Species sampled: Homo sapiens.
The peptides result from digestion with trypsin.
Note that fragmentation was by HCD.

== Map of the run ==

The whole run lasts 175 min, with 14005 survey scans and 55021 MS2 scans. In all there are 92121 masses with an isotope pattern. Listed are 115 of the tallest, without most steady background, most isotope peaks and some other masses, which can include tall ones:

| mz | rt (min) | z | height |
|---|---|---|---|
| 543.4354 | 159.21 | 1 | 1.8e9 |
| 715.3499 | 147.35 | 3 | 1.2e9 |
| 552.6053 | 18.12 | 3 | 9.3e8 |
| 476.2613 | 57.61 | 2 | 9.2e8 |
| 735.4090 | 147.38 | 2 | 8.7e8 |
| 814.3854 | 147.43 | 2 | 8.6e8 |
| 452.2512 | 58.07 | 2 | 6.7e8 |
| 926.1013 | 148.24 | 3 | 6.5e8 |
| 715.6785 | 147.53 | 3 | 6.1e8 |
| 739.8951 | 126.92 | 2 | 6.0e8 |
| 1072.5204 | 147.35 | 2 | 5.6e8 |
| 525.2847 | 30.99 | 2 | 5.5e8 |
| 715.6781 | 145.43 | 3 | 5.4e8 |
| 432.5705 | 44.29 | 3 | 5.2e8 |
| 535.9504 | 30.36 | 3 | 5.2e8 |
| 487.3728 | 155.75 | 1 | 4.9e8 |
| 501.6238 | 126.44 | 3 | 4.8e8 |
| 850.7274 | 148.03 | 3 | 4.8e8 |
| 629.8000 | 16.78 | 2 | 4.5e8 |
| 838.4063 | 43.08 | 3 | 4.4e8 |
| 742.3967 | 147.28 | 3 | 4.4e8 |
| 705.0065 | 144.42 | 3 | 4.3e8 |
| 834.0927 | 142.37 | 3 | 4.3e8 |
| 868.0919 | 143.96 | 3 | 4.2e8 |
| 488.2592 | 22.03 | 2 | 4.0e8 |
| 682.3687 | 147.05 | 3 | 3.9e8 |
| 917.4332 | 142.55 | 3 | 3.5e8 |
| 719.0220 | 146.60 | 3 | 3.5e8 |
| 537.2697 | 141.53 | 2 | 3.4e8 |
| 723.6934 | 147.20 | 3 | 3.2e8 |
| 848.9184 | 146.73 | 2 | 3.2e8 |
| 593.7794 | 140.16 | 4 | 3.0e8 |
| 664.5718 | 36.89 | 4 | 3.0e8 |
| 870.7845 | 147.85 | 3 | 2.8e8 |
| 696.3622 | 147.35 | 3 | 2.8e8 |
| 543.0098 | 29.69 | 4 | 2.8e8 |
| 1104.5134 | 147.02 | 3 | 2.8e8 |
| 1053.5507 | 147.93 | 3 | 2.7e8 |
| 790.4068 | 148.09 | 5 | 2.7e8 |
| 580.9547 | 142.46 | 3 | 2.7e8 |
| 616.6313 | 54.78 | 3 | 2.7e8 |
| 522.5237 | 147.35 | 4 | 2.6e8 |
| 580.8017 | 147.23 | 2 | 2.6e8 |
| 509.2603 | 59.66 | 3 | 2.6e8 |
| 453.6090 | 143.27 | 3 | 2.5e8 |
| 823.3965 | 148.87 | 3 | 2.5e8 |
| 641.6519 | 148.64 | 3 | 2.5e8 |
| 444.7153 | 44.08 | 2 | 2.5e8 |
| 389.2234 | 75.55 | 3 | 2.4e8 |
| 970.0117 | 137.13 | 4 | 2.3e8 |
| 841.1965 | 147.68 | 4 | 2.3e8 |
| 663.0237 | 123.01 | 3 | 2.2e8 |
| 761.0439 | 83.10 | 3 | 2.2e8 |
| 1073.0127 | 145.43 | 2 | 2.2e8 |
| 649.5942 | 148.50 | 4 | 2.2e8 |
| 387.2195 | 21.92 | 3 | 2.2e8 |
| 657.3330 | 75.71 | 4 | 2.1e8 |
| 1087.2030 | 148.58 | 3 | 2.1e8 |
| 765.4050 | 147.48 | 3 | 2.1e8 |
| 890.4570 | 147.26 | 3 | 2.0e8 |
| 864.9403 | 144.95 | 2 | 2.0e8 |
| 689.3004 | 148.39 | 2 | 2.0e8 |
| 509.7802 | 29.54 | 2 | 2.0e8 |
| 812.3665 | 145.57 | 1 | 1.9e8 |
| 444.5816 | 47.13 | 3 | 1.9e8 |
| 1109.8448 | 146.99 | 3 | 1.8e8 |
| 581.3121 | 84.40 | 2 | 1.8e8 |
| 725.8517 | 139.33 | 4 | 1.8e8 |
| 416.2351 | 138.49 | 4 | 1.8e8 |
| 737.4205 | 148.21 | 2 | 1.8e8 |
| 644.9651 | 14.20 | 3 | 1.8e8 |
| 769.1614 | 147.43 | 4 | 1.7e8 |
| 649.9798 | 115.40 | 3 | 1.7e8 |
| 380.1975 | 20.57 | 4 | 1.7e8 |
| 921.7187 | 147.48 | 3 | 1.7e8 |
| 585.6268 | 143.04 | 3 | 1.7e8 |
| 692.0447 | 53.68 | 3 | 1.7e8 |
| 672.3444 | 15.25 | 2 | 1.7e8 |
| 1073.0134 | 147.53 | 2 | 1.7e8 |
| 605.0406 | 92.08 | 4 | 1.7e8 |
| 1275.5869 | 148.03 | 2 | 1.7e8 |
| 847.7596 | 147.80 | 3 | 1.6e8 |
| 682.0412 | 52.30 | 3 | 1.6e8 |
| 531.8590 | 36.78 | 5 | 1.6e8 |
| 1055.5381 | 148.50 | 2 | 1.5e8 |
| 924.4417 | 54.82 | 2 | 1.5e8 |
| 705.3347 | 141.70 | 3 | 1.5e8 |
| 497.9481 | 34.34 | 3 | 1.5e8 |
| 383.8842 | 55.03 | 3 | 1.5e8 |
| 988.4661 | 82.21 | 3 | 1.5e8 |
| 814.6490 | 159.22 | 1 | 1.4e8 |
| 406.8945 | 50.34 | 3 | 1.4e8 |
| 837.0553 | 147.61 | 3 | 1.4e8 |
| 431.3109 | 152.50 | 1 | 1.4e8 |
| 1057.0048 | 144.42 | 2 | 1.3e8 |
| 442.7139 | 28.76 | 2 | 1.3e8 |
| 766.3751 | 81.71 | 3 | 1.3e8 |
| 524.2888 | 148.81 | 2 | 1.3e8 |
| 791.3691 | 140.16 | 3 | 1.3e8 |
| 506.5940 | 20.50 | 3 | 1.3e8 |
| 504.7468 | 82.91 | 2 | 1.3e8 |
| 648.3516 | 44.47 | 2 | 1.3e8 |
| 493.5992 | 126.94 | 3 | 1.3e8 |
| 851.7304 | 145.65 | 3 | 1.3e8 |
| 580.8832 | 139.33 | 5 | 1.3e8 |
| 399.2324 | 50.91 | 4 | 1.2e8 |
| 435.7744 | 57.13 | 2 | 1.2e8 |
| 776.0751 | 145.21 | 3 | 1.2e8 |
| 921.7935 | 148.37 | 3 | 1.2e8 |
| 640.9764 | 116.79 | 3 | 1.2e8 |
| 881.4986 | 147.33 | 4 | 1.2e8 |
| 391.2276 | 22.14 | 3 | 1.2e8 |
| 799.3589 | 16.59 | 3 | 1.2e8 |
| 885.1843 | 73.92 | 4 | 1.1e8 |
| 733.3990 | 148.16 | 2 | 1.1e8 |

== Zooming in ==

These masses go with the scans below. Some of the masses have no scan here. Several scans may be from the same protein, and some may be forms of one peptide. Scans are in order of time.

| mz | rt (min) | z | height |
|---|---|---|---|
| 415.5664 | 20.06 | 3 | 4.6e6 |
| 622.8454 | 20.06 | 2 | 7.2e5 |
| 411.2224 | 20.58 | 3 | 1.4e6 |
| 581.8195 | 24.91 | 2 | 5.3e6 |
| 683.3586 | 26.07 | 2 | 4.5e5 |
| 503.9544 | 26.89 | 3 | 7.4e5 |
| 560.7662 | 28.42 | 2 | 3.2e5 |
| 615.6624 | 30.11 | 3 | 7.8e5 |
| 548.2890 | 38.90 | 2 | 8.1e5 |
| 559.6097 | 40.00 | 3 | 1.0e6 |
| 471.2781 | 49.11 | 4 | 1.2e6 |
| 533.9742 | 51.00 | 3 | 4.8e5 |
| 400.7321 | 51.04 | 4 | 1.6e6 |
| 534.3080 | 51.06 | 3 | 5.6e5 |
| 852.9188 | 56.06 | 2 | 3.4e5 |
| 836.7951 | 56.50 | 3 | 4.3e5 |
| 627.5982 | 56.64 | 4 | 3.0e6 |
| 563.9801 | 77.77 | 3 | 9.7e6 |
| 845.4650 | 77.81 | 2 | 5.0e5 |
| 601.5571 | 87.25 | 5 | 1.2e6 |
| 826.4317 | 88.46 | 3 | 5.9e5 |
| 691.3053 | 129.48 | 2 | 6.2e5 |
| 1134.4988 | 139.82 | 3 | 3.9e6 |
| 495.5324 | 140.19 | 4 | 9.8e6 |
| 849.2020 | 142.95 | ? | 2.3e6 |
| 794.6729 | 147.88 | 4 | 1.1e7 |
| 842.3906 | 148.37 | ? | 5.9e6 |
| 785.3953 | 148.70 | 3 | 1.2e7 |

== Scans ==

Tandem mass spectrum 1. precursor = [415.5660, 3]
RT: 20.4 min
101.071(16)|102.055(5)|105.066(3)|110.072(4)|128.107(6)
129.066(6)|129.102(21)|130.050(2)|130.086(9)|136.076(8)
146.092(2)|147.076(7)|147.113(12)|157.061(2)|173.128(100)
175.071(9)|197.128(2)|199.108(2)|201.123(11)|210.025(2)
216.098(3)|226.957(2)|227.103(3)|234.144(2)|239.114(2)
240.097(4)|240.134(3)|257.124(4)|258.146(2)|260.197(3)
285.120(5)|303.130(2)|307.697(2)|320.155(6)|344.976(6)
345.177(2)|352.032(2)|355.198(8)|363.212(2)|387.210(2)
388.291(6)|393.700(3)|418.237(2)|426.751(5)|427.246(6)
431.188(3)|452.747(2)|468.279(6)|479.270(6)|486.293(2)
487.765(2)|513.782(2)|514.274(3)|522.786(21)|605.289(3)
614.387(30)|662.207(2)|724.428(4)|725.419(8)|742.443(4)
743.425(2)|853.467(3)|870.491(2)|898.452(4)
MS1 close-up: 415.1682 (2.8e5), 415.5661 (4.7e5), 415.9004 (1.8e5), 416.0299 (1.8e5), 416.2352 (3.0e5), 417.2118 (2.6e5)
Call: SISSQQPEKIK
ID confidence: almost certain
Fragment ions:
101.07	Imm-Q
102.06	Imm-E
129.10	y1-H2O
130.09	y1-NH3
147.08	int(SS-CO)
147.11	y1
157.06	int(SS-H2O)
173.13	a2
175.07	int(SS)
199.11	int(PE-CO)
201.12	b2
216.10	int(SQ)
227.10	int(PE)
240.13	int(EK-H2O)
257.12	int(QQ)
258.15	int(EK)
260.20	y2
285.12	int(SSQ-H2O)
303.13	int(SSQ)
307.70	y5++
355.20	int(PEK)
363.21	y6-NH3++
388.29	y3
426.75	y7-H2O++
427.25	y7-NH3++
431.19	int(SSQQ)
468.28	int(PEKI)
479.27	y8++
513.78	y9-H2O++
514.27	y9-NH3++
522.79	y9++
614.39	y5
724.43	y6-H2O
725.42	y6-NH3
742.44	y6

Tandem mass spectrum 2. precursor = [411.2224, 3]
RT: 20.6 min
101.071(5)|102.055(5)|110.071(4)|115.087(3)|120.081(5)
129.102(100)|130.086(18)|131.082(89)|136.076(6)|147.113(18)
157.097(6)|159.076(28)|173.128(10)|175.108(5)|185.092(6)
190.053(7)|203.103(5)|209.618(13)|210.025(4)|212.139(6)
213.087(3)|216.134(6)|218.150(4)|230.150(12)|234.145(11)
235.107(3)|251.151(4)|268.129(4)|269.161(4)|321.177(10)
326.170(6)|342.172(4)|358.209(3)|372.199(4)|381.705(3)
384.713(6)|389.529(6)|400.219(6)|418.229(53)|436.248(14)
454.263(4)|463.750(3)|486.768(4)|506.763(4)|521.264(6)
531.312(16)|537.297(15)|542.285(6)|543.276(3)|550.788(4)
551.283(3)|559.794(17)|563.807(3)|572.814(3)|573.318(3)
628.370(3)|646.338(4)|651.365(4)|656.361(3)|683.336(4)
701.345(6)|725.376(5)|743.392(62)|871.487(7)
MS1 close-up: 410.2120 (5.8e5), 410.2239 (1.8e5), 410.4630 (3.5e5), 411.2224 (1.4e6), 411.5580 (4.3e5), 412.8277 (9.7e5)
Call: SATTKPDIPSSK
ID confidence: almost certain
Fragment ions:
129.10	y1-H2O
130.09	y1-NH3
131.08	a2
147.11	y1
157.10	int(PS-CO)
159.08	b2
175.11	int(TT-CO)
185.09	int(PS)
203.10	int(TT)
209.62	y4++
212.14	int(TK-H2O)
213.09	int(PD)
216.13	y2-H2O
230.15	int(TK)
234.15	y2
321.18	y3
326.17	int(PDI)
342.17	b7-H2O++
372.20	y7++
400.22	y4-H2O
418.23	y4
436.25	y8++
454.26	int(KPDI)
486.77	y9++
531.31	y5
537.30	y10++
543.28	b11++
563.81	y11-H2O++
572.81	y11++
573.32	y11++ iso1
646.34	y6
683.34	b7-H2O
701.35	b7
725.38	y7-H2O
743.39	y7
871.49	y8

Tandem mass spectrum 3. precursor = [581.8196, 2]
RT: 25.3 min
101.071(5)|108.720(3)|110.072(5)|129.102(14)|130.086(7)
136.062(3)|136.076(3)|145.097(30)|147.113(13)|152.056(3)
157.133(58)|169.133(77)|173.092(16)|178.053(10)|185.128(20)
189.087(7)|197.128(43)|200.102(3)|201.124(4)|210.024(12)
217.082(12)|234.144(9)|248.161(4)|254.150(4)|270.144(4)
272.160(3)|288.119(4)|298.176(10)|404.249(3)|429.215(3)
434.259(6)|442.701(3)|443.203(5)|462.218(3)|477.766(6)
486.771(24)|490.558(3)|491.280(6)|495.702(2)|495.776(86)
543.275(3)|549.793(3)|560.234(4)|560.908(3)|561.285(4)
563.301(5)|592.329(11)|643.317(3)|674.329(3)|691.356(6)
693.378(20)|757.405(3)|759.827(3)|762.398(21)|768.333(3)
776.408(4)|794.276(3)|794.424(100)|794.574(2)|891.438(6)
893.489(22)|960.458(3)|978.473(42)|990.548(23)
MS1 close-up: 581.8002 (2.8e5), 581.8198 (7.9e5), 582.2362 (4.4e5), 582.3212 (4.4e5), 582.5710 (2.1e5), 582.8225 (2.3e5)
Call: TAPVTTTSAVSK
ID confidence: almost certain
Fragment ions:
129.10	y1-H2O
130.09	y1-NH3
145.10	a2
147.11	y1
169.13	int(PV-CO)
173.09	b2
189.09	int(TS)
197.13	int(PV)
201.12	int(VT)
234.14	y2
270.14	b3
298.18	int(PVT)
404.25	y4
486.77	y10-H2O++
491.28	y5
495.78	y10++
592.33	y6
693.38	y7
776.41	y8-H2O
794.42	y8
893.49	y9
990.55	y10

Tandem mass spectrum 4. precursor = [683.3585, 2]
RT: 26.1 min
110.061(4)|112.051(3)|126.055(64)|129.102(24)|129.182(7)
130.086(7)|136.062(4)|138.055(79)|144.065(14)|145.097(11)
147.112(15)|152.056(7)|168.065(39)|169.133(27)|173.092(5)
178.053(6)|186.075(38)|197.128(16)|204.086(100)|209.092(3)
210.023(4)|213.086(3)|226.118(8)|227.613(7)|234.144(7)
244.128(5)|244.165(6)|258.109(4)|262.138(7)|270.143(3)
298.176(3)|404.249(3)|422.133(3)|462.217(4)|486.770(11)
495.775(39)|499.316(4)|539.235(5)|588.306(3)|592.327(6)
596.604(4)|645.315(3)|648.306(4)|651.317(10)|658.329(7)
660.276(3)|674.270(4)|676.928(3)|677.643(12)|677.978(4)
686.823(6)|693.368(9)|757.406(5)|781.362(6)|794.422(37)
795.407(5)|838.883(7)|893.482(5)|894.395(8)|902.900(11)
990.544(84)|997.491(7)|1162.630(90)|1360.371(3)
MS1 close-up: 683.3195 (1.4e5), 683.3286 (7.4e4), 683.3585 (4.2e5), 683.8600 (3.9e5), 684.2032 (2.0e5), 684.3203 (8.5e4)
Call: TAPVTTTSAVSK with O-linked sugar of composition HexNAc1 (+203.079 Da) (unlocalised)
ID confidence: highly likely
Fragment ions:
129.10	y1-H2O
130.09	y1-NH3
138.06	ox HexNAc fragment
144.07	ox HexNAc fragment
145.10	a2
147.11	y1
168.07	ox HexNAc-2H2O
169.13	int(PV-CO)
173.09	b2
186.08	ox HexNAc-H2O
197.13	int(PV)
204.09	ox HexNAc
234.14	y2
270.14	b3
298.18	int(PVT)
404.25	y4
486.77	y10-H2O++
495.78	y10++
592.33	y6
693.37	y7
794.42	y8
893.48	y9
990.54	y10
1162.63	Y0

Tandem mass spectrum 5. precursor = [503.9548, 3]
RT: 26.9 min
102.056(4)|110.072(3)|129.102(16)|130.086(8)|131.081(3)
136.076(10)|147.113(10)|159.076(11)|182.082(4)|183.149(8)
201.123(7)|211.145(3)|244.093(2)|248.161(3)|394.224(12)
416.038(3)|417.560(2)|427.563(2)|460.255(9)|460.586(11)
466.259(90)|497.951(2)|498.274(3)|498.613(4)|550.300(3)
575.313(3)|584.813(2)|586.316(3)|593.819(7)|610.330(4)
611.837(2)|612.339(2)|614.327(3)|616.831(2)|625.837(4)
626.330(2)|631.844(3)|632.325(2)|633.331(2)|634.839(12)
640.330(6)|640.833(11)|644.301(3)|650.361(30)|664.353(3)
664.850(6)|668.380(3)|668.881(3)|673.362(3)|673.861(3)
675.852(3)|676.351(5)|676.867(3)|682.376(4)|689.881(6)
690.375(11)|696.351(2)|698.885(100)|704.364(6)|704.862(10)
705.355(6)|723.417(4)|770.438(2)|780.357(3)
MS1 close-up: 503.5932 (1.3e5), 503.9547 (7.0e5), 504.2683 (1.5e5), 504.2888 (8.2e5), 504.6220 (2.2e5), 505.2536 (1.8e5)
Call: LPLQRDASRPQTK
ID confidence: almost certain
Fragment ions:
129.10	y1-H2O
130.09	y1-NH3
131.08	int(AS-CO)
147.11	y1
159.08	int(AS)
183.15	a2
211.15	b2
248.16	y2
394.22	y7++
466.26	y12+++
497.95	prec-H2O+++
498.27	prec-NH3+++
498.61	prec-NH3+++ iso1
584.81	y10-H2O++
593.82	y10++
610.33	int(PLQRD)
612.34	y5-NH3
631.84	b11++
650.36	y11++
673.86	b12-NH3++
682.38	b12++
689.88	y12-H2O++
690.38	y12-NH3++
698.89	y12++
723.42	b6

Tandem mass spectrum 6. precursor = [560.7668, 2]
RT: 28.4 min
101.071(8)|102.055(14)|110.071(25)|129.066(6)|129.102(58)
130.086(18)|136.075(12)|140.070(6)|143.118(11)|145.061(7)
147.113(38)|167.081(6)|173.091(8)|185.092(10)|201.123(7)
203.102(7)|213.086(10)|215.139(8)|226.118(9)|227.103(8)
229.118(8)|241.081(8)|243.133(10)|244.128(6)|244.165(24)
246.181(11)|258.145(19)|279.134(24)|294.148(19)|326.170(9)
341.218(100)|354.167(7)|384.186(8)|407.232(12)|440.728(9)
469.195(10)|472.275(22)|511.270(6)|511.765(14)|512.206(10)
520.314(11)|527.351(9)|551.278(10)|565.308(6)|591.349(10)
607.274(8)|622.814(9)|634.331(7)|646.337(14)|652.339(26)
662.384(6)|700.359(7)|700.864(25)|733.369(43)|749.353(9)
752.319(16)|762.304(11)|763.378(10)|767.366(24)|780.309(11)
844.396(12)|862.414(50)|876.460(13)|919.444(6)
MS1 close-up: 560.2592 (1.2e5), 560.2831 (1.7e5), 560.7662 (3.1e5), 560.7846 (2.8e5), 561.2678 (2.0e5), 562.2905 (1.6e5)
Call: (pyro)-QELDSSHPPK
ID confidence: almost certain
Fragment ions:
101.07	Imm-Q
102.06	Imm-E
110.07	Imm-H
129.10	y1-H2O
130.09	y1-NH3
147.11	y1
213.09	a2
241.08	b2
244.17	y2
326.17	a3
341.22	y3
354.17	b3
384.19	y7++
440.73	y8++
469.20	b4
565.31	y5
634.33	y6-H2O
652.34	y6
749.35	y7-H2O
752.32	a7
762.30	b7-H2O
767.37	y7
780.31	b7

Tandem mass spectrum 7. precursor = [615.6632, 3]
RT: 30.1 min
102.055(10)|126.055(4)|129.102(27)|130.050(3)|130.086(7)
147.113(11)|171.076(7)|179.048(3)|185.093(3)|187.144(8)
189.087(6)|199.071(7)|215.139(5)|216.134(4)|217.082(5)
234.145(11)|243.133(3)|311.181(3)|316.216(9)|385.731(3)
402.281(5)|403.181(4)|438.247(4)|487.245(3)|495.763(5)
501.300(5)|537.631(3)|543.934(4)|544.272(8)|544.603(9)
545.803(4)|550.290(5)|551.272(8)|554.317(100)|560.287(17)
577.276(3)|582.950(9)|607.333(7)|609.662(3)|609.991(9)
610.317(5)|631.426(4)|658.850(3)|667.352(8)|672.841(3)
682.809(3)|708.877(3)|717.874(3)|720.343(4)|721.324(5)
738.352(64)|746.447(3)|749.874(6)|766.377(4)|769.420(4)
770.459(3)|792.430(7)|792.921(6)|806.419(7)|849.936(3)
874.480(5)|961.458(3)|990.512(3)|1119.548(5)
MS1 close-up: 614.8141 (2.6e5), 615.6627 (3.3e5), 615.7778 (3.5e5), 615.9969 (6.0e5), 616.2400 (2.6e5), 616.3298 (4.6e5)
Call: QSGRPPDPGRPAQPGLSK
ID confidence: highly likely
Fragment ions:
129.10	y1-H2O
130.09	y1-NH3
147.11	y1
199.07	b2-NH3
216.13	y2-H2O
234.15	y2
311.18	int(GRP)
501.30	y5
545.80	y11-NH3++
554.32	y11++
607.33	int(PGRPAQ)
609.66	prec-H2O+++
609.99	prec-NH3+++
672.84	b13++
708.88	y14++
720.34	b7-H2O
721.32	b7-NH3
738.35	b7
749.87	b15++
806.42	b16++
849.94	b17++

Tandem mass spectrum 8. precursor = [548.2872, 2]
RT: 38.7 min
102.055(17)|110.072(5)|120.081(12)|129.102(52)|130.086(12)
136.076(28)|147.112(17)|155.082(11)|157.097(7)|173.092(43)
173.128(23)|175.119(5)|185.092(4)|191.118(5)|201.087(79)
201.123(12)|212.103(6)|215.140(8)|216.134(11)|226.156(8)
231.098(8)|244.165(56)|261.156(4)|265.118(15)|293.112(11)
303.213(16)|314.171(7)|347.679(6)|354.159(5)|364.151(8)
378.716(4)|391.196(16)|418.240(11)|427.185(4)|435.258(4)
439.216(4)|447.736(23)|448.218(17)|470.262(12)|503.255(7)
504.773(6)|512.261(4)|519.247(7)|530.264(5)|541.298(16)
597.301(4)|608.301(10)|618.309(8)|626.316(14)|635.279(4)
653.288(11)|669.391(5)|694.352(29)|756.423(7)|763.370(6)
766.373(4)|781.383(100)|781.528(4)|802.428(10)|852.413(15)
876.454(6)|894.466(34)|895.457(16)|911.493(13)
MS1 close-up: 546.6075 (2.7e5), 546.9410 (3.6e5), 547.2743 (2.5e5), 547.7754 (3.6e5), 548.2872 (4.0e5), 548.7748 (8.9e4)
Call: (pyro)-QDLSKAPEPK
ID confidence: almost certain
Fragment ions:
102.06	Imm-E
129.10	y1-H2O
130.09	y1-NH3
147.11	y1
226.16	y2-H2O
244.17	y2
378.72	y7++
427.19	b4
435.26	y8++
470.26	y4
541.30	y5
608.30	b6-H2O
626.32	b6
669.39	y6
756.42	y7
852.41	b8

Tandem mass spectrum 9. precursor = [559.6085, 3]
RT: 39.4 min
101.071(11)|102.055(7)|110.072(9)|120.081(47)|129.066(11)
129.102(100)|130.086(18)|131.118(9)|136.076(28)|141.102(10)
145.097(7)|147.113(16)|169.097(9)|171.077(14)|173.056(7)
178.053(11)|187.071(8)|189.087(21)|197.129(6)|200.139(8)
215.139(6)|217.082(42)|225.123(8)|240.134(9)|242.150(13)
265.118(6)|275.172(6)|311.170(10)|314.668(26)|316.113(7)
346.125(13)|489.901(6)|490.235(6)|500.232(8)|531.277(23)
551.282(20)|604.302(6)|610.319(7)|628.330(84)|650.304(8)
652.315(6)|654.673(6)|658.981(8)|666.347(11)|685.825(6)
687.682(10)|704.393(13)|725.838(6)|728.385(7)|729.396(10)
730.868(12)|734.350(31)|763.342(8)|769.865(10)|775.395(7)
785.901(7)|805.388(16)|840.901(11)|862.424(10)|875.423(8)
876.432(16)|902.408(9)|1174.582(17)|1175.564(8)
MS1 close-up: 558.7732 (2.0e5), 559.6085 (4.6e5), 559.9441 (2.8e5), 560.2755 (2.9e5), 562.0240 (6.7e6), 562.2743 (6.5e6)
Call: TDSAKPSQSFPPTGEK
ID confidence: highly likely
Fragment ions:
101.07	Imm-Q
102.06	Imm-E
120.08	Imm-F
129.10	y1-H2O
130.09	y1-NH3
147.11	y1
189.09	a2
217.08	b2
314.67	y6++
531.28	y5
610.32	y6-H2O
628.33	y6
730.87	y14++
775.40	y7
862.42	y8
902.41	b9
1174.58	y11

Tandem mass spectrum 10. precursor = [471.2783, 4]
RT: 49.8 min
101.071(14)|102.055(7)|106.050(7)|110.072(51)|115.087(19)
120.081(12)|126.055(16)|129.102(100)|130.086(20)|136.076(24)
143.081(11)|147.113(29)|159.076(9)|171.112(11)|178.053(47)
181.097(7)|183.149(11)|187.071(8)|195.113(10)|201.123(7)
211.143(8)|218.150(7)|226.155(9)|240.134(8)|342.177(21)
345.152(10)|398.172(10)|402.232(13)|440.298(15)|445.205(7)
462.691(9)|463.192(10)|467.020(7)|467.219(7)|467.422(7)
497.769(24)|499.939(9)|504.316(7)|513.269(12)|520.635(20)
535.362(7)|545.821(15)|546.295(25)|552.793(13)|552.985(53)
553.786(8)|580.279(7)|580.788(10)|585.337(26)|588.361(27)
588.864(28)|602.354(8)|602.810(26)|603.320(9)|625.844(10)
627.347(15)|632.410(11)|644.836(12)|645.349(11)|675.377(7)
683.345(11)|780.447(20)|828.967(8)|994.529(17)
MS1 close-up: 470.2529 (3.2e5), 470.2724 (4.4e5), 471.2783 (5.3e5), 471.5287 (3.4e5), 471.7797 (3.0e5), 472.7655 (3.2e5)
Call: KPPPLVKQPTLHGSPSAK
ID confidence: almost certain
Fragment ions:
101.07	Imm-Q
110.07	Imm-H
129.10	y1-H2O
130.09	y1-NH3
147.11	y1
159.08	int(SA)
183.15	int(PL-CO)
195.11	int(PP)
201.12	y2-NH3
211.14	int(PL)
218.15	y2
226.16	b2
342.18	y7++
402.23	y4
467.02	prec-NH3++++
497.77	y10++
504.32	int(PPPLV)
520.64	y15+++
535.36	int(PPLVK)
552.79	y11-H2O++
552.99	y16+++
585.34	y17+++
625.84	y12++
632.41	b6
675.38	y13++
683.35	y7
780.45	y15++
828.97	y16++
994.53	y10

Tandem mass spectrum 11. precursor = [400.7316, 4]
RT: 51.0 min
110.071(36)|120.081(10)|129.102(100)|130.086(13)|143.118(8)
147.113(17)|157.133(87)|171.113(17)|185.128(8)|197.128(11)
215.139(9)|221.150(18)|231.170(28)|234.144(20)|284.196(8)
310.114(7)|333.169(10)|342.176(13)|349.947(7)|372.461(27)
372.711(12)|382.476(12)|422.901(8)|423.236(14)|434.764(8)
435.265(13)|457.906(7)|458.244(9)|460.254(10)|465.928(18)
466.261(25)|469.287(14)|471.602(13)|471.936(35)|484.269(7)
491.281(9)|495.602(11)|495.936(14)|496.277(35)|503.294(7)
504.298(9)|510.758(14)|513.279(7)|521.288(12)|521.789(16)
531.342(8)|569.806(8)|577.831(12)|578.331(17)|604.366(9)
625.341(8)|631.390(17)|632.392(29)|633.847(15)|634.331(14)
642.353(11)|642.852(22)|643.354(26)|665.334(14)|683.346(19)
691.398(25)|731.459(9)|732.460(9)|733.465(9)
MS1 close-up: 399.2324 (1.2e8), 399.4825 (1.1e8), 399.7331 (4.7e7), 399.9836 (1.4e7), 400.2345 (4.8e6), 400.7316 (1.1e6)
Call: LPGRSPSTISLKESK
ID confidence: highly likely
Fragment ions:
129.10	y1-H2O
130.09	y1-NH3
147.11	y1
234.14	y2
372.46	y14++++
372.71	y14++++ iso1
491.28	y4
496.28	y14+++
604.37	y5
691.40	y6

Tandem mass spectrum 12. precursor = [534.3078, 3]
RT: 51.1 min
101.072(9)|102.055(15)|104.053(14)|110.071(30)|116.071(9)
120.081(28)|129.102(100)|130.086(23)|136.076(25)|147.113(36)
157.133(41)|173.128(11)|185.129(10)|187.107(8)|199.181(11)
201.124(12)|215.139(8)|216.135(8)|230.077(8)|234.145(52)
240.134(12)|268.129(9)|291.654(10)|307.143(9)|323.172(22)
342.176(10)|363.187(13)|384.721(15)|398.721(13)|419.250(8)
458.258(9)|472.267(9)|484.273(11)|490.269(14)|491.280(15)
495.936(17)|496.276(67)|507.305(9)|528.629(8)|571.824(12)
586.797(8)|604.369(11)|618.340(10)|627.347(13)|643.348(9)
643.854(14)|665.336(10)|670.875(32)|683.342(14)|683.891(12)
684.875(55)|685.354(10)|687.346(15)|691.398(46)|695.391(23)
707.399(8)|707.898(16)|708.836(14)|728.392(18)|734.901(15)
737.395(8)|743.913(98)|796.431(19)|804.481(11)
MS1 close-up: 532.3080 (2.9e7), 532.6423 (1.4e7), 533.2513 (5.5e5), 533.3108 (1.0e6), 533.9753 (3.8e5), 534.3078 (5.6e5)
Call: LPGRSPSTISLKESK at M+1
ID confidence: almost certain
Fragment ions:
102.06	Imm-E
129.10	y1-H2O
130.09	y1-NH3
147.11	y1
216.14	y2-H2O
234.15	y2
363.19	y3
398.72	b8++
458.26	int(SLKE)
490.27	b10-NH3++
491.28	y4
496.28	y14+++
604.37	y5
683.89	b13++
691.40	y6
695.39	b7
734.90	y14-H2O++
743.91	y14++
796.43	b8
804.48	y7

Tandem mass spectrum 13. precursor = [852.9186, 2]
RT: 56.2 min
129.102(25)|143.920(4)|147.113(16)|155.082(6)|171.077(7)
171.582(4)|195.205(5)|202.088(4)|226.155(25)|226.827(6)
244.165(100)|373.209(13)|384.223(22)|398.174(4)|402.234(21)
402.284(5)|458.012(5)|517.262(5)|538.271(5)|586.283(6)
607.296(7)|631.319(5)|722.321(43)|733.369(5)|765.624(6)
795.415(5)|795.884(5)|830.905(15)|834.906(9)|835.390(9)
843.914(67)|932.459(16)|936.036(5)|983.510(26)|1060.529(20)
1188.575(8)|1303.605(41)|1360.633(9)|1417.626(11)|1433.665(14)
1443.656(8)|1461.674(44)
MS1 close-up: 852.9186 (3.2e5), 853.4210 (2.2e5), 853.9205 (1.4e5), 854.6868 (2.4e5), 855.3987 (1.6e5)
Call: (pyro)-QQGPGRDPLQQDGTPK
ID confidence: almost certain
Fragment ions:
129.10	y1-H2O
147.11	y1
155.08	int(GP)
226.16	y2-H2O
244.17	y2
384.22	y4-H2O
402.23	y4
517.26	y5
586.28	b11-NH3++
607.30	b6
722.32	b7
733.37	y14++
843.91	prec-H2O++
932.46	b9
983.51	y9
1188.58	b11
1303.61	b12
1360.63	b13
1443.66	b14-H2O
1461.67	b14

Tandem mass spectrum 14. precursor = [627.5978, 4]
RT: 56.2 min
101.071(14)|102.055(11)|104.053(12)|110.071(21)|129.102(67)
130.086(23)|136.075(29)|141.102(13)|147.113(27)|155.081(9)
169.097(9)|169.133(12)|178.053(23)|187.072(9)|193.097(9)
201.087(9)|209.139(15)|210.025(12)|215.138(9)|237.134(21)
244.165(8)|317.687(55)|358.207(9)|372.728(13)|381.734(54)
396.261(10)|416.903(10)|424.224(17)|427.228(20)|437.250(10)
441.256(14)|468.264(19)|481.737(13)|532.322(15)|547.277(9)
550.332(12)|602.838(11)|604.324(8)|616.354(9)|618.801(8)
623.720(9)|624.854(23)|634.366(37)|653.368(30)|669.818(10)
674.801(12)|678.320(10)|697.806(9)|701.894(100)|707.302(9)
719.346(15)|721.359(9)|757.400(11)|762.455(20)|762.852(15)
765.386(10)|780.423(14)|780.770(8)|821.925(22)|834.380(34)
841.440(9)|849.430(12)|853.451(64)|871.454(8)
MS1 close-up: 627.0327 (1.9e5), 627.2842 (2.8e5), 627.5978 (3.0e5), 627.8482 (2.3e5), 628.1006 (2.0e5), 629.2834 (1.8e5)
Call: APGPTKTPVQQPGPGKIPAQQAGPGK
ID confidence: highly likely
Fragment ions:
101.07	Imm-Q
129.10	y1-H2O
130.09	y1-NH3
141.10	a2
147.11	y1
169.10	b2
358.21	y4
396.26	int(PGKI)
416.90	y13+++
424.22	b5
427.23	y9++
437.25	int(PGPGK)
468.26	y15+++
550.33	int(PGPGKI)
624.85	y13++
653.37	b7
701.89	y15++
757.40	y16-NH3++
780.42	y24+++
853.45	y9

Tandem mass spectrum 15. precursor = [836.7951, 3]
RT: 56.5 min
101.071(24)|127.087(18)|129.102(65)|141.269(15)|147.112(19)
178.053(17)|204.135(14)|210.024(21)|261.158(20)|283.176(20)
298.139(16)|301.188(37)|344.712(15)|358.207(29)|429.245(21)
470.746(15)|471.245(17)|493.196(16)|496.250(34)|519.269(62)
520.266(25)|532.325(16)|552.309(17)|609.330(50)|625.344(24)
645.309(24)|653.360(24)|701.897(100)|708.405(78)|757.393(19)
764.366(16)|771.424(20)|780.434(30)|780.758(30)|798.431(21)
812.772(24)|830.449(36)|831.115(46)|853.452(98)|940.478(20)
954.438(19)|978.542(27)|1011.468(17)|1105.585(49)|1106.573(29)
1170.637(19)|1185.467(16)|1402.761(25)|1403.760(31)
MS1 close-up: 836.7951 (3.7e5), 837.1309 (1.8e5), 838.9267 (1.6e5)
Call: APGPTKTPVQQPGPGKIPAQQAGPGK at M+1
ID confidence: highly likely
Fragment ions:
101.07	Imm-Q
129.10	y1-H2O
147.11	y1
204.14	y2
283.18	y3-H2O
301.19	y3
358.21	y4
429.25	y5
496.25	int(PAQQA)
552.31	b6
653.36	b7
701.90	y15++
771.42	b16++
780.43	y24+++
830.45	prec-H2O+++
853.45	y9
978.54	y20++
1105.59	b11
1402.76	y15
1403.76	y15 iso1

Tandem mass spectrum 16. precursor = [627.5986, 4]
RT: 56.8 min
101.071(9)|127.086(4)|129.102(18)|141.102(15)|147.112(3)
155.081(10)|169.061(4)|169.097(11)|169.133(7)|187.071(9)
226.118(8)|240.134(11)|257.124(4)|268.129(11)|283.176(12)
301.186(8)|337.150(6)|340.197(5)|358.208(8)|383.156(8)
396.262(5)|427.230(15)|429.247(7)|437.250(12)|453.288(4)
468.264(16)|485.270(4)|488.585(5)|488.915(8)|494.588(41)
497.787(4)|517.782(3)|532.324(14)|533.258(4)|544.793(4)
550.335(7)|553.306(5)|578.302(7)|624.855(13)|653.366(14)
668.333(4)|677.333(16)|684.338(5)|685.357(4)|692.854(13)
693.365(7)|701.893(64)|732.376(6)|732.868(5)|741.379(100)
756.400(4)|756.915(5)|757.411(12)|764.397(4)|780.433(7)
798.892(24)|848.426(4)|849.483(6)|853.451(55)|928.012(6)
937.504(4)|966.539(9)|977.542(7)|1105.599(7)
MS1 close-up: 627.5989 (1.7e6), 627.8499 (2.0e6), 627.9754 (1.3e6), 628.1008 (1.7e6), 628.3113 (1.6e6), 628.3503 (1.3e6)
Same precursor as scan 14. Recurring here: scan 14's y1, y4, y9, y9++, y13++, y15++, y15+++ and y24+++.
Call: APGPTKTPVQQPGPGKIPAQQAGPGK
ID confidence: almost certain
Fragment ions:
101.07	Imm-Q
127.09	int(PG-CO)
129.10	y1-H2O
141.10	a2
147.11	y1
155.08	int(PG)
169.10	b2
226.12	b3
257.12	int(QQ)
283.18	y3-H2O
301.19	y3
340.20	y4-H2O
358.21	y4
396.26	int(PGKI)
427.23	y9++
429.25	y5
437.25	int(PGPGK)
468.26	y15+++
544.79	b11-NH3++
550.34	int(PGPGKI)
553.31	b11++
624.86	y13++
653.37	b7
668.33	y7-NH3
685.36	y7
701.89	y15++
756.40	y8
757.41	y16-NH3++
780.43	y24+++
849.48	b9
853.45	y9
928.01	y19++
966.54	y10
977.54	b10
1105.60	b11

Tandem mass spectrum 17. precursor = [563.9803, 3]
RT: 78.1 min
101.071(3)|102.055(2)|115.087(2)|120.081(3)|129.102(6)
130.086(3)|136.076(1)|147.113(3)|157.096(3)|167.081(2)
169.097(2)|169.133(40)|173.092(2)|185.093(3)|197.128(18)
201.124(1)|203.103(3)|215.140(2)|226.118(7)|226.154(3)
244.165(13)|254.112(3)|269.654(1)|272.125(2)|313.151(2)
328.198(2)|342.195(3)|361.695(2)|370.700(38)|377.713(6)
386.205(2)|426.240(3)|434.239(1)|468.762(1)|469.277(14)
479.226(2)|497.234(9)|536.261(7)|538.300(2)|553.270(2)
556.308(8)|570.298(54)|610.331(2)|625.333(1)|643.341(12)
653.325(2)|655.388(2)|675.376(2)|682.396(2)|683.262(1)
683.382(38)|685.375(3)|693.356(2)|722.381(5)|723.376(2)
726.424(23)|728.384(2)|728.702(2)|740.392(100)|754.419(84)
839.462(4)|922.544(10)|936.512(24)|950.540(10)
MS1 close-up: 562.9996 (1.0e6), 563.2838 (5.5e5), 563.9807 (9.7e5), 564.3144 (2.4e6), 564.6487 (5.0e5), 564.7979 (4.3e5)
Call: RALGGDLAPVPSSPQPK
ID confidence: almost certain
Fragment ions:
101.07	Imm-Q
129.10	y1-H2O
130.09	y1-NH3
147.11	y1
157.10	int(PS-CO)
167.08	int(PS-H2O)
169.10	int(AP)
169.13	int(PV-CO)
185.09	int(PS)
197.13	int(PV)
226.12	int(PQ)
226.15	y2-H2O
244.17	y2
254.11	int(PSS-H2O)
269.65	y5-H2O++
272.13	int(PSS)
313.15	int(SPQ)
342.20	b7++
361.70	y7-H2O++
370.70	y7++
377.71	b8++
426.24	b9++
468.76	y9++
469.28	y4
497.23	int(PSSPQ)
538.30	y5-H2O
553.27	b6-NH3
556.31	y5
570.30	b6
625.33	y6-H2O
643.34	y6
655.39	a7
683.38	b7
722.38	y7-H2O
726.42	a8
740.39	y7
754.42	b8
839.46	y8
922.54	a10
936.51	y9
950.54	b10

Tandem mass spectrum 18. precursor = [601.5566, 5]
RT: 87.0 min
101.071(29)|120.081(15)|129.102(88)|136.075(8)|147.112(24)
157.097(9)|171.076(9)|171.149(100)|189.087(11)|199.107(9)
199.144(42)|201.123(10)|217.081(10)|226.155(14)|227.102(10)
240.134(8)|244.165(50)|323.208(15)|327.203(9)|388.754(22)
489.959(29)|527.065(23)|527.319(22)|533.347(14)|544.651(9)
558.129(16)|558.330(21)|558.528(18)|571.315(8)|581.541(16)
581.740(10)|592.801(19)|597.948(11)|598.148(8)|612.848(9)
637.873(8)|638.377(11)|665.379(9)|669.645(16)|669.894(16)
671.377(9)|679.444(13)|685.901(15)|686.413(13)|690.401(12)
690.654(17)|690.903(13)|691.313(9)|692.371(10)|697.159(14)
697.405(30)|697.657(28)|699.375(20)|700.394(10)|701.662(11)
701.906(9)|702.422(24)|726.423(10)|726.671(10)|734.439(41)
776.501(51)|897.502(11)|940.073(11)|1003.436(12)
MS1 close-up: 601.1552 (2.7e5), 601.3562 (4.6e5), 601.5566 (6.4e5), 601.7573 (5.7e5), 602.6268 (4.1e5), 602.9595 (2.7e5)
Call: VVQKEQGKPEGIIKPPLQQQPPKPIPK at M+2
ID confidence: highly likely
Fragment ions:
101.07	Imm-Q
129.10	y1-H2O
147.11	y1
171.15	a2
199.14	b2
226.16	y2-H2O
244.17	y2
323.21	int(KPP)
327.20	b3
388.75	y7++
489.96	y13+++
533.35	int(PPKPI)
544.65	b15+++
679.44	y6
685.90	y12++
692.37	int(PPLQQQ)
702.42	y19+++
734.44	y13++
776.50	y7
897.50	b8
940.07	y17++

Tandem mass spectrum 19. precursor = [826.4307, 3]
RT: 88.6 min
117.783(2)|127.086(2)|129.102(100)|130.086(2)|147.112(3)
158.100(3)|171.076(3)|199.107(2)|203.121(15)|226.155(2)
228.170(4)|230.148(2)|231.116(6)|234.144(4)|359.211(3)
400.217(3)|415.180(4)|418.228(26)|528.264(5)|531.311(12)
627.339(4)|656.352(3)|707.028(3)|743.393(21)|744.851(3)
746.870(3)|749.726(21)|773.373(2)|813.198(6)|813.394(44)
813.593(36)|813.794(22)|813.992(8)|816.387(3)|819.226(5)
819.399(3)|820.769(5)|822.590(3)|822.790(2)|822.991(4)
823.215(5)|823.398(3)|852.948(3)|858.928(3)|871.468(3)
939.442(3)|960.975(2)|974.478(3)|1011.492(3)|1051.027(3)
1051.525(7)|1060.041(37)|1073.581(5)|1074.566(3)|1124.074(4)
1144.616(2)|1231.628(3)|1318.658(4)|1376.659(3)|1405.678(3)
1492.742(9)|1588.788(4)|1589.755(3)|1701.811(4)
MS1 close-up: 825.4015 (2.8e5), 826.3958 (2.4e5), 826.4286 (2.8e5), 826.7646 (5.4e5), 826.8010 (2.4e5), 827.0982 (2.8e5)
Against scan 2, this peptide measures about 1245.62 Da heavier. Recurring here: scan 2's y1, y2, y4, y5 and y7.
Call: MVKPTTDLVSSSSATTKPDIPSSK
ID confidence: almost certain
Fragment ions:
129.10	y1-H2O
130.09	y1-NH3
147.11	y1
203.12	a2
231.12	b2
234.14	y2
359.21	b3
400.22	y4-H2O
415.18	int(PTTD)
418.23	y4
528.26	int(PTTDL)
531.31	y5
707.03	y21+++
743.39	y7
746.87	y15++
749.73	y22+++
773.37	b7
852.95	y17++
960.98	y19++
1051.03	y21-H2O++
1051.53	y21-NH3++
1060.04	y21++
1073.58	y10
1124.07	y22++
1144.62	y11
1492.74	y15
1588.79	b16-H2O
1589.76	b16-NH3

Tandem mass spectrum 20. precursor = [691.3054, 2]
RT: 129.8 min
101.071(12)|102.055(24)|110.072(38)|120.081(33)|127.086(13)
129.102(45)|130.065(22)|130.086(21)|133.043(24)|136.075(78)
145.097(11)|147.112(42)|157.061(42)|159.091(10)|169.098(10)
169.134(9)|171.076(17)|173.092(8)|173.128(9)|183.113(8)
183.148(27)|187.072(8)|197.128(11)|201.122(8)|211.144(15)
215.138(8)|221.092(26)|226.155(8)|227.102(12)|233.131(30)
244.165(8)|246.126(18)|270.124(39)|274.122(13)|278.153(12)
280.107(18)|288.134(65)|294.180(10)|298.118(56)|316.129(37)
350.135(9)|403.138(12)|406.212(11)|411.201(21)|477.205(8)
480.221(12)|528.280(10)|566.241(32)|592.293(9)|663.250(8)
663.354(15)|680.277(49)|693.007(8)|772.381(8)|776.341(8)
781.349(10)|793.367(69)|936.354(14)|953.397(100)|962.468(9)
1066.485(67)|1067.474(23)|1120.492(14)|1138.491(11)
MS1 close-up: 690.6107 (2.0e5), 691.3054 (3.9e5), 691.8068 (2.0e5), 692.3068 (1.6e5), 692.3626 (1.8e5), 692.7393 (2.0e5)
Call: EWLC(cam)LNC(cam)QMK
ID confidence: almost certain
Fragment ions:
101.07	Imm-Q
102.06	a1
129.10	y1-H2O
130.09	y1-NH3
133.04	Imm-C(cam)
147.11	y1
159.09	Imm-W
246.13	int(LC(cam)-CO)
274.12	int(LC(cam))
278.15	y2
288.13	a2
298.12	b2-H2O
316.13	b2
403.14	int(NC(cam)Q)
406.21	y3
411.20	b3-H2O
477.21	y7++
566.24	y4
680.28	y5
776.34	y6-NH3
793.37	y6
953.40	y7
1066.49	y8

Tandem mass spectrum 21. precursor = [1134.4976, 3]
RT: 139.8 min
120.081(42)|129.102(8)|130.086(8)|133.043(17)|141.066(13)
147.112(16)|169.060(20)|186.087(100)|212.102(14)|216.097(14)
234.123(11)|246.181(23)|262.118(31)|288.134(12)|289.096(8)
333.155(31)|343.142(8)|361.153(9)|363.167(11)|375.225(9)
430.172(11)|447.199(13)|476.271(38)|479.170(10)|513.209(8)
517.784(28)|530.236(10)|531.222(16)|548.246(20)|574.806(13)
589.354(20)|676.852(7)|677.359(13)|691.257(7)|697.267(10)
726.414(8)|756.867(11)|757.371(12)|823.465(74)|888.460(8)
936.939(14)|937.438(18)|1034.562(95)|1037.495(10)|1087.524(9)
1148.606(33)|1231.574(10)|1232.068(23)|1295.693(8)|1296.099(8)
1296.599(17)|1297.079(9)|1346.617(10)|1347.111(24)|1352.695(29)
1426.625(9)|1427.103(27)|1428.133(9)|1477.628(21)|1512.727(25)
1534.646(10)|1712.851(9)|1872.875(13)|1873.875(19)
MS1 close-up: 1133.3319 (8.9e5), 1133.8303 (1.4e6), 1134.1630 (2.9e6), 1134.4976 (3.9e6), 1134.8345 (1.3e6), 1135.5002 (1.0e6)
Call: ANFNTC(cam)TEC(cam)QTTVC(cam)SLC(cam)GFNPNPHLTEVK at M+2
ID confidence: highly likely
Could also be: ANFNTC(cam)TEC(cam)Q(deam)TTVC(cam)SLC(cam)GFNPNPHLTEVK at M+1, less likely
Deamidation and a 13C precursor both add about 1 Da.
Fragment ions for the leading candidate:
120.08	Imm-F
129.10	y1-H2O
130.09	y1-NH3
133.04	Imm-C(cam)
147.11	y1
169.06	b2-NH3
186.09	b2
212.10	int(NP)
216.10	int(NT)
234.12	int(NF-CO)
246.18	y2
262.12	int(NF)
289.10	int(C(cam)Q)
333.16	b3
343.14	int(TVC(cam)-H2O)
361.15	int(TVC(cam))
363.17	int(FNT)
375.23	y3
430.17	b4-NH3
447.20	b4
476.27	y4
479.17	int(C(cam)GFN)
517.78	y9++
530.24	b5-H2O
531.22	b5-NH3
548.25	b5
574.81	y10++
589.35	y5
676.85	y12++
677.36	int(PHLTEV)
726.41	y6
756.87	y13++
757.37	y13++ iso1
823.47	y7
936.94	y16++
937.44	y16++ iso1
1034.56	y9
1087.52	y19++
1148.61	y10
1231.57	y21++
1232.07	y21++ iso1
1346.62	y23++
1347.11	y23++ iso1
1352.70	y12
1426.63	y24++
1512.73	y13
1712.85	y15
1872.88	y16
1873.88	y16 iso1

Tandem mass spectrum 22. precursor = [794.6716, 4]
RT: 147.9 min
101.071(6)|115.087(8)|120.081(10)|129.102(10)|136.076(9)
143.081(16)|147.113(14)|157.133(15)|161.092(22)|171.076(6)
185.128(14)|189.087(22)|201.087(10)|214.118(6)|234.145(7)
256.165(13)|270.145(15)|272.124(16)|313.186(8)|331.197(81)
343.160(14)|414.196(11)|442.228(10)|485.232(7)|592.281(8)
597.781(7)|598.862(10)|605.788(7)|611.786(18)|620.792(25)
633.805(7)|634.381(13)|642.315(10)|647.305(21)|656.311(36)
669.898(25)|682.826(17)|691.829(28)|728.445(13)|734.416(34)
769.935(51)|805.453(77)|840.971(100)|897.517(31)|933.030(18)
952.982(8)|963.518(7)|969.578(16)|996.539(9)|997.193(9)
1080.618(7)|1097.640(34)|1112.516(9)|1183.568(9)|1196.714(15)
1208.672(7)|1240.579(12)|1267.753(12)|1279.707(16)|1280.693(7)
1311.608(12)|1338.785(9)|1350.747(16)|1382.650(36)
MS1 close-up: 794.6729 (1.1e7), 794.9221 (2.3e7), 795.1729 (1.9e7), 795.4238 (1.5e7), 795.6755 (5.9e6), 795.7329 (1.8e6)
Call: TSVTQTHLEDAGAAIAAAEAAVQQLRIQPSK
ID confidence: almost certain
Fragment ions:
101.07	Imm-Q
115.09	int(AA-CO)
129.10	y1-H2O
143.08	int(AA)
147.11	y1
157.13	int(AI-CO)
161.09	a2
171.08	b2-H2O
185.13	int(AI)
189.09	b2
201.09	int(AE)
214.12	int(AAA)
234.15	y2
256.17	int(AAI)
270.15	b3-H2O
272.12	int(AAE)
313.19	y3-H2O
331.20	y3
343.16	int(AAAE)
442.23	y4-NH3
592.28	b11++
598.86	y10++
611.79	b12-H2O++
620.79	b12++
634.38	y11++
647.31	b13-H2O++
656.31	b13++
669.90	y12++
682.83	b14-H2O++
691.83	b14++
728.45	y6
734.42	y13++
769.94	y14++
805.45	y15++
840.97	y16++
897.52	y17++
933.03	y18++
963.52	y28+++
969.58	y8
996.54	y29+++
1080.62	y9-NH3
1097.64	y9
1112.52	b10
1183.57	b11
1196.71	y10
1240.58	b12
1267.75	y11
1311.61	b13
1338.79	y12
1382.65	b14

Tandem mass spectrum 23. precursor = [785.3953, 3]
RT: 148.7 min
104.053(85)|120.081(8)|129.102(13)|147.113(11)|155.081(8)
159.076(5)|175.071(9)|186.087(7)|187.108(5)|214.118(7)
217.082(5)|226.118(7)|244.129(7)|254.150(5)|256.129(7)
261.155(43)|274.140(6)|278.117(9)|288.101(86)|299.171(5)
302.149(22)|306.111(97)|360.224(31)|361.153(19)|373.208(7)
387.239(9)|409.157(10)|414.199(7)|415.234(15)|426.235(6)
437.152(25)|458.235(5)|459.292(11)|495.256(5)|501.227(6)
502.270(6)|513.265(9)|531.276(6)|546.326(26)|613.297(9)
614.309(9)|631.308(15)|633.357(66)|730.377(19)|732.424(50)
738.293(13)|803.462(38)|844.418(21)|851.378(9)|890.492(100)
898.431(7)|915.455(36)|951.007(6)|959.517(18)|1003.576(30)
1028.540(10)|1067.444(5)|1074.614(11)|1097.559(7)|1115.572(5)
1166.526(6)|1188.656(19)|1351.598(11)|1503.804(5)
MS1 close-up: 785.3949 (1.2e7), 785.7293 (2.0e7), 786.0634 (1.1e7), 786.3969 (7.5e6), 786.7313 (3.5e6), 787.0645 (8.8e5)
Call: SSMMPGFLSEVNALSAVSSVVNK
ID confidence: almost certain
Fragment ions:
104.05	Imm-M
120.08	Imm-F
129.10	y1-H2O
147.11	y1
155.08	int(PG)
159.08	int(SA)
175.07	b2
186.09	int(NA)
187.11	int(VS)
214.12	int(VN)
217.08	int(SE)
244.13	y2-NH3
256.13	int(VSS-H2O)
261.16	y2
274.14	int(VSS)
278.12	a3
288.10	b3-H2O
299.17	int(NAL)
302.15	int(PGF)
306.11	b3
360.22	y3
373.21	int(VSSV)
409.16	a4
414.20	int(EVNA)
415.23	int(PGFL)
437.15	b4
459.29	y4
546.33	y5
631.31	int(PGFLSE)
633.36	y6
732.42	y7
738.29	b7
803.46	y8
851.38	b8
890.49	y9
951.01	y19-NH3++
959.52	y19++
1003.58	y10
1067.44	b10
1074.61	y11
1166.53	b11
1188.66	y12
1351.60	b13
1503.80	y15

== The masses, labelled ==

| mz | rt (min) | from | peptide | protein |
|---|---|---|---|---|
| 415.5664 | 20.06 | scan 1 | SISSQQPEKIK | PCLO |
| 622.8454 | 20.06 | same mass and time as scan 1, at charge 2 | SISSQQPEKIK | PCLO |
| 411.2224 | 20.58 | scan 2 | SATTKPDIPSSK | PCLO |
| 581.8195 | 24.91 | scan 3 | TAPVTTTSAVSK | PCLO |
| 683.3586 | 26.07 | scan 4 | TAPVTTTSAVSK with O-linked sugar of composition HexNAc1 (+203.079 Da); the site is not settled | PCLO |
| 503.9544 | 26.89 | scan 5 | LPLQRDASRPQTK | PCLO |
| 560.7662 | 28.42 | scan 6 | (pyro)-QELDSSHPPK | PCLO |
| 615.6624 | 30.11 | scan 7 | QSGRPPDPGRPAQPGLSK | PCLO |
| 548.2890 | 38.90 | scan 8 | (pyro)-QDLSKAPEPK | PCLO |
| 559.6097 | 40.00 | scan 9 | TDSAKPSQSFPPTGEK | PCLO |
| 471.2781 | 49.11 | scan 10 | KPPPLVKQPTLHGSPSAK | PCLO |
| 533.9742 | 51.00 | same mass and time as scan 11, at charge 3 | LPGRSPSTISLKESK | PCLO |
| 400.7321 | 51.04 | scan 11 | LPGRSPSTISLKESK | PCLO |
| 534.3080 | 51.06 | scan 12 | LPGRSPSTISLKESK at M+1 | PCLO |
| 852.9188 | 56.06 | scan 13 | (pyro)-QQGPGRDPLQQDGTPK | PCLO |
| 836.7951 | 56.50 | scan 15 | APGPTKTPVQQPGPGKIPAQQAGPGK at M+1 | PCLO |
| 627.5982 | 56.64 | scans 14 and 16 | APGPTKTPVQQPGPGKIPAQQAGPGK | PCLO |
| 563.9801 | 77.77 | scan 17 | RALGGDLAPVPSSPQPK | PCLO |
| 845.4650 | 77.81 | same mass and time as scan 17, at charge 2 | RALGGDLAPVPSSPQPK | PCLO |
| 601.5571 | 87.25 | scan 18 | VVQKEQGKPEGIIKPPLQQQPPKPIPK at M+2 | PCLO |
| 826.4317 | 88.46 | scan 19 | MVKPTTDLVSSSSATTKPDIPSSK | PCLO |
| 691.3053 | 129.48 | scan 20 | EWLC(cam)LNC(cam)QMK | PCLO |
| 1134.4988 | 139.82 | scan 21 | ANFNTC(cam)TEC(cam)QTTVC(cam)SLC(cam)GFNPNPHLTEVK at M+2 | PCLO |
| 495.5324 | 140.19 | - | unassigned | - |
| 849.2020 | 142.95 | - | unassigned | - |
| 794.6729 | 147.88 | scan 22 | TSVTQTHLEDAGAAIAAAEAAVQQLRIQPSK | a variant or close relative of PCLO |
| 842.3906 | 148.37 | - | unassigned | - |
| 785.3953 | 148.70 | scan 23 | SSMMPGFLSEVNALSAVSSVVNK | PCLO |

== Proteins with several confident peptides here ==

- Scans 1, 2, 3, 4, 5, 6, 7, 8, 9, 10, 11, 12, 13, 14, 15, 16, 17, 18, 19, 20, 21, 22 and 23: 19 peptides of Protein piccolo (PCLO, Q9Y6V0) or of its close relatives.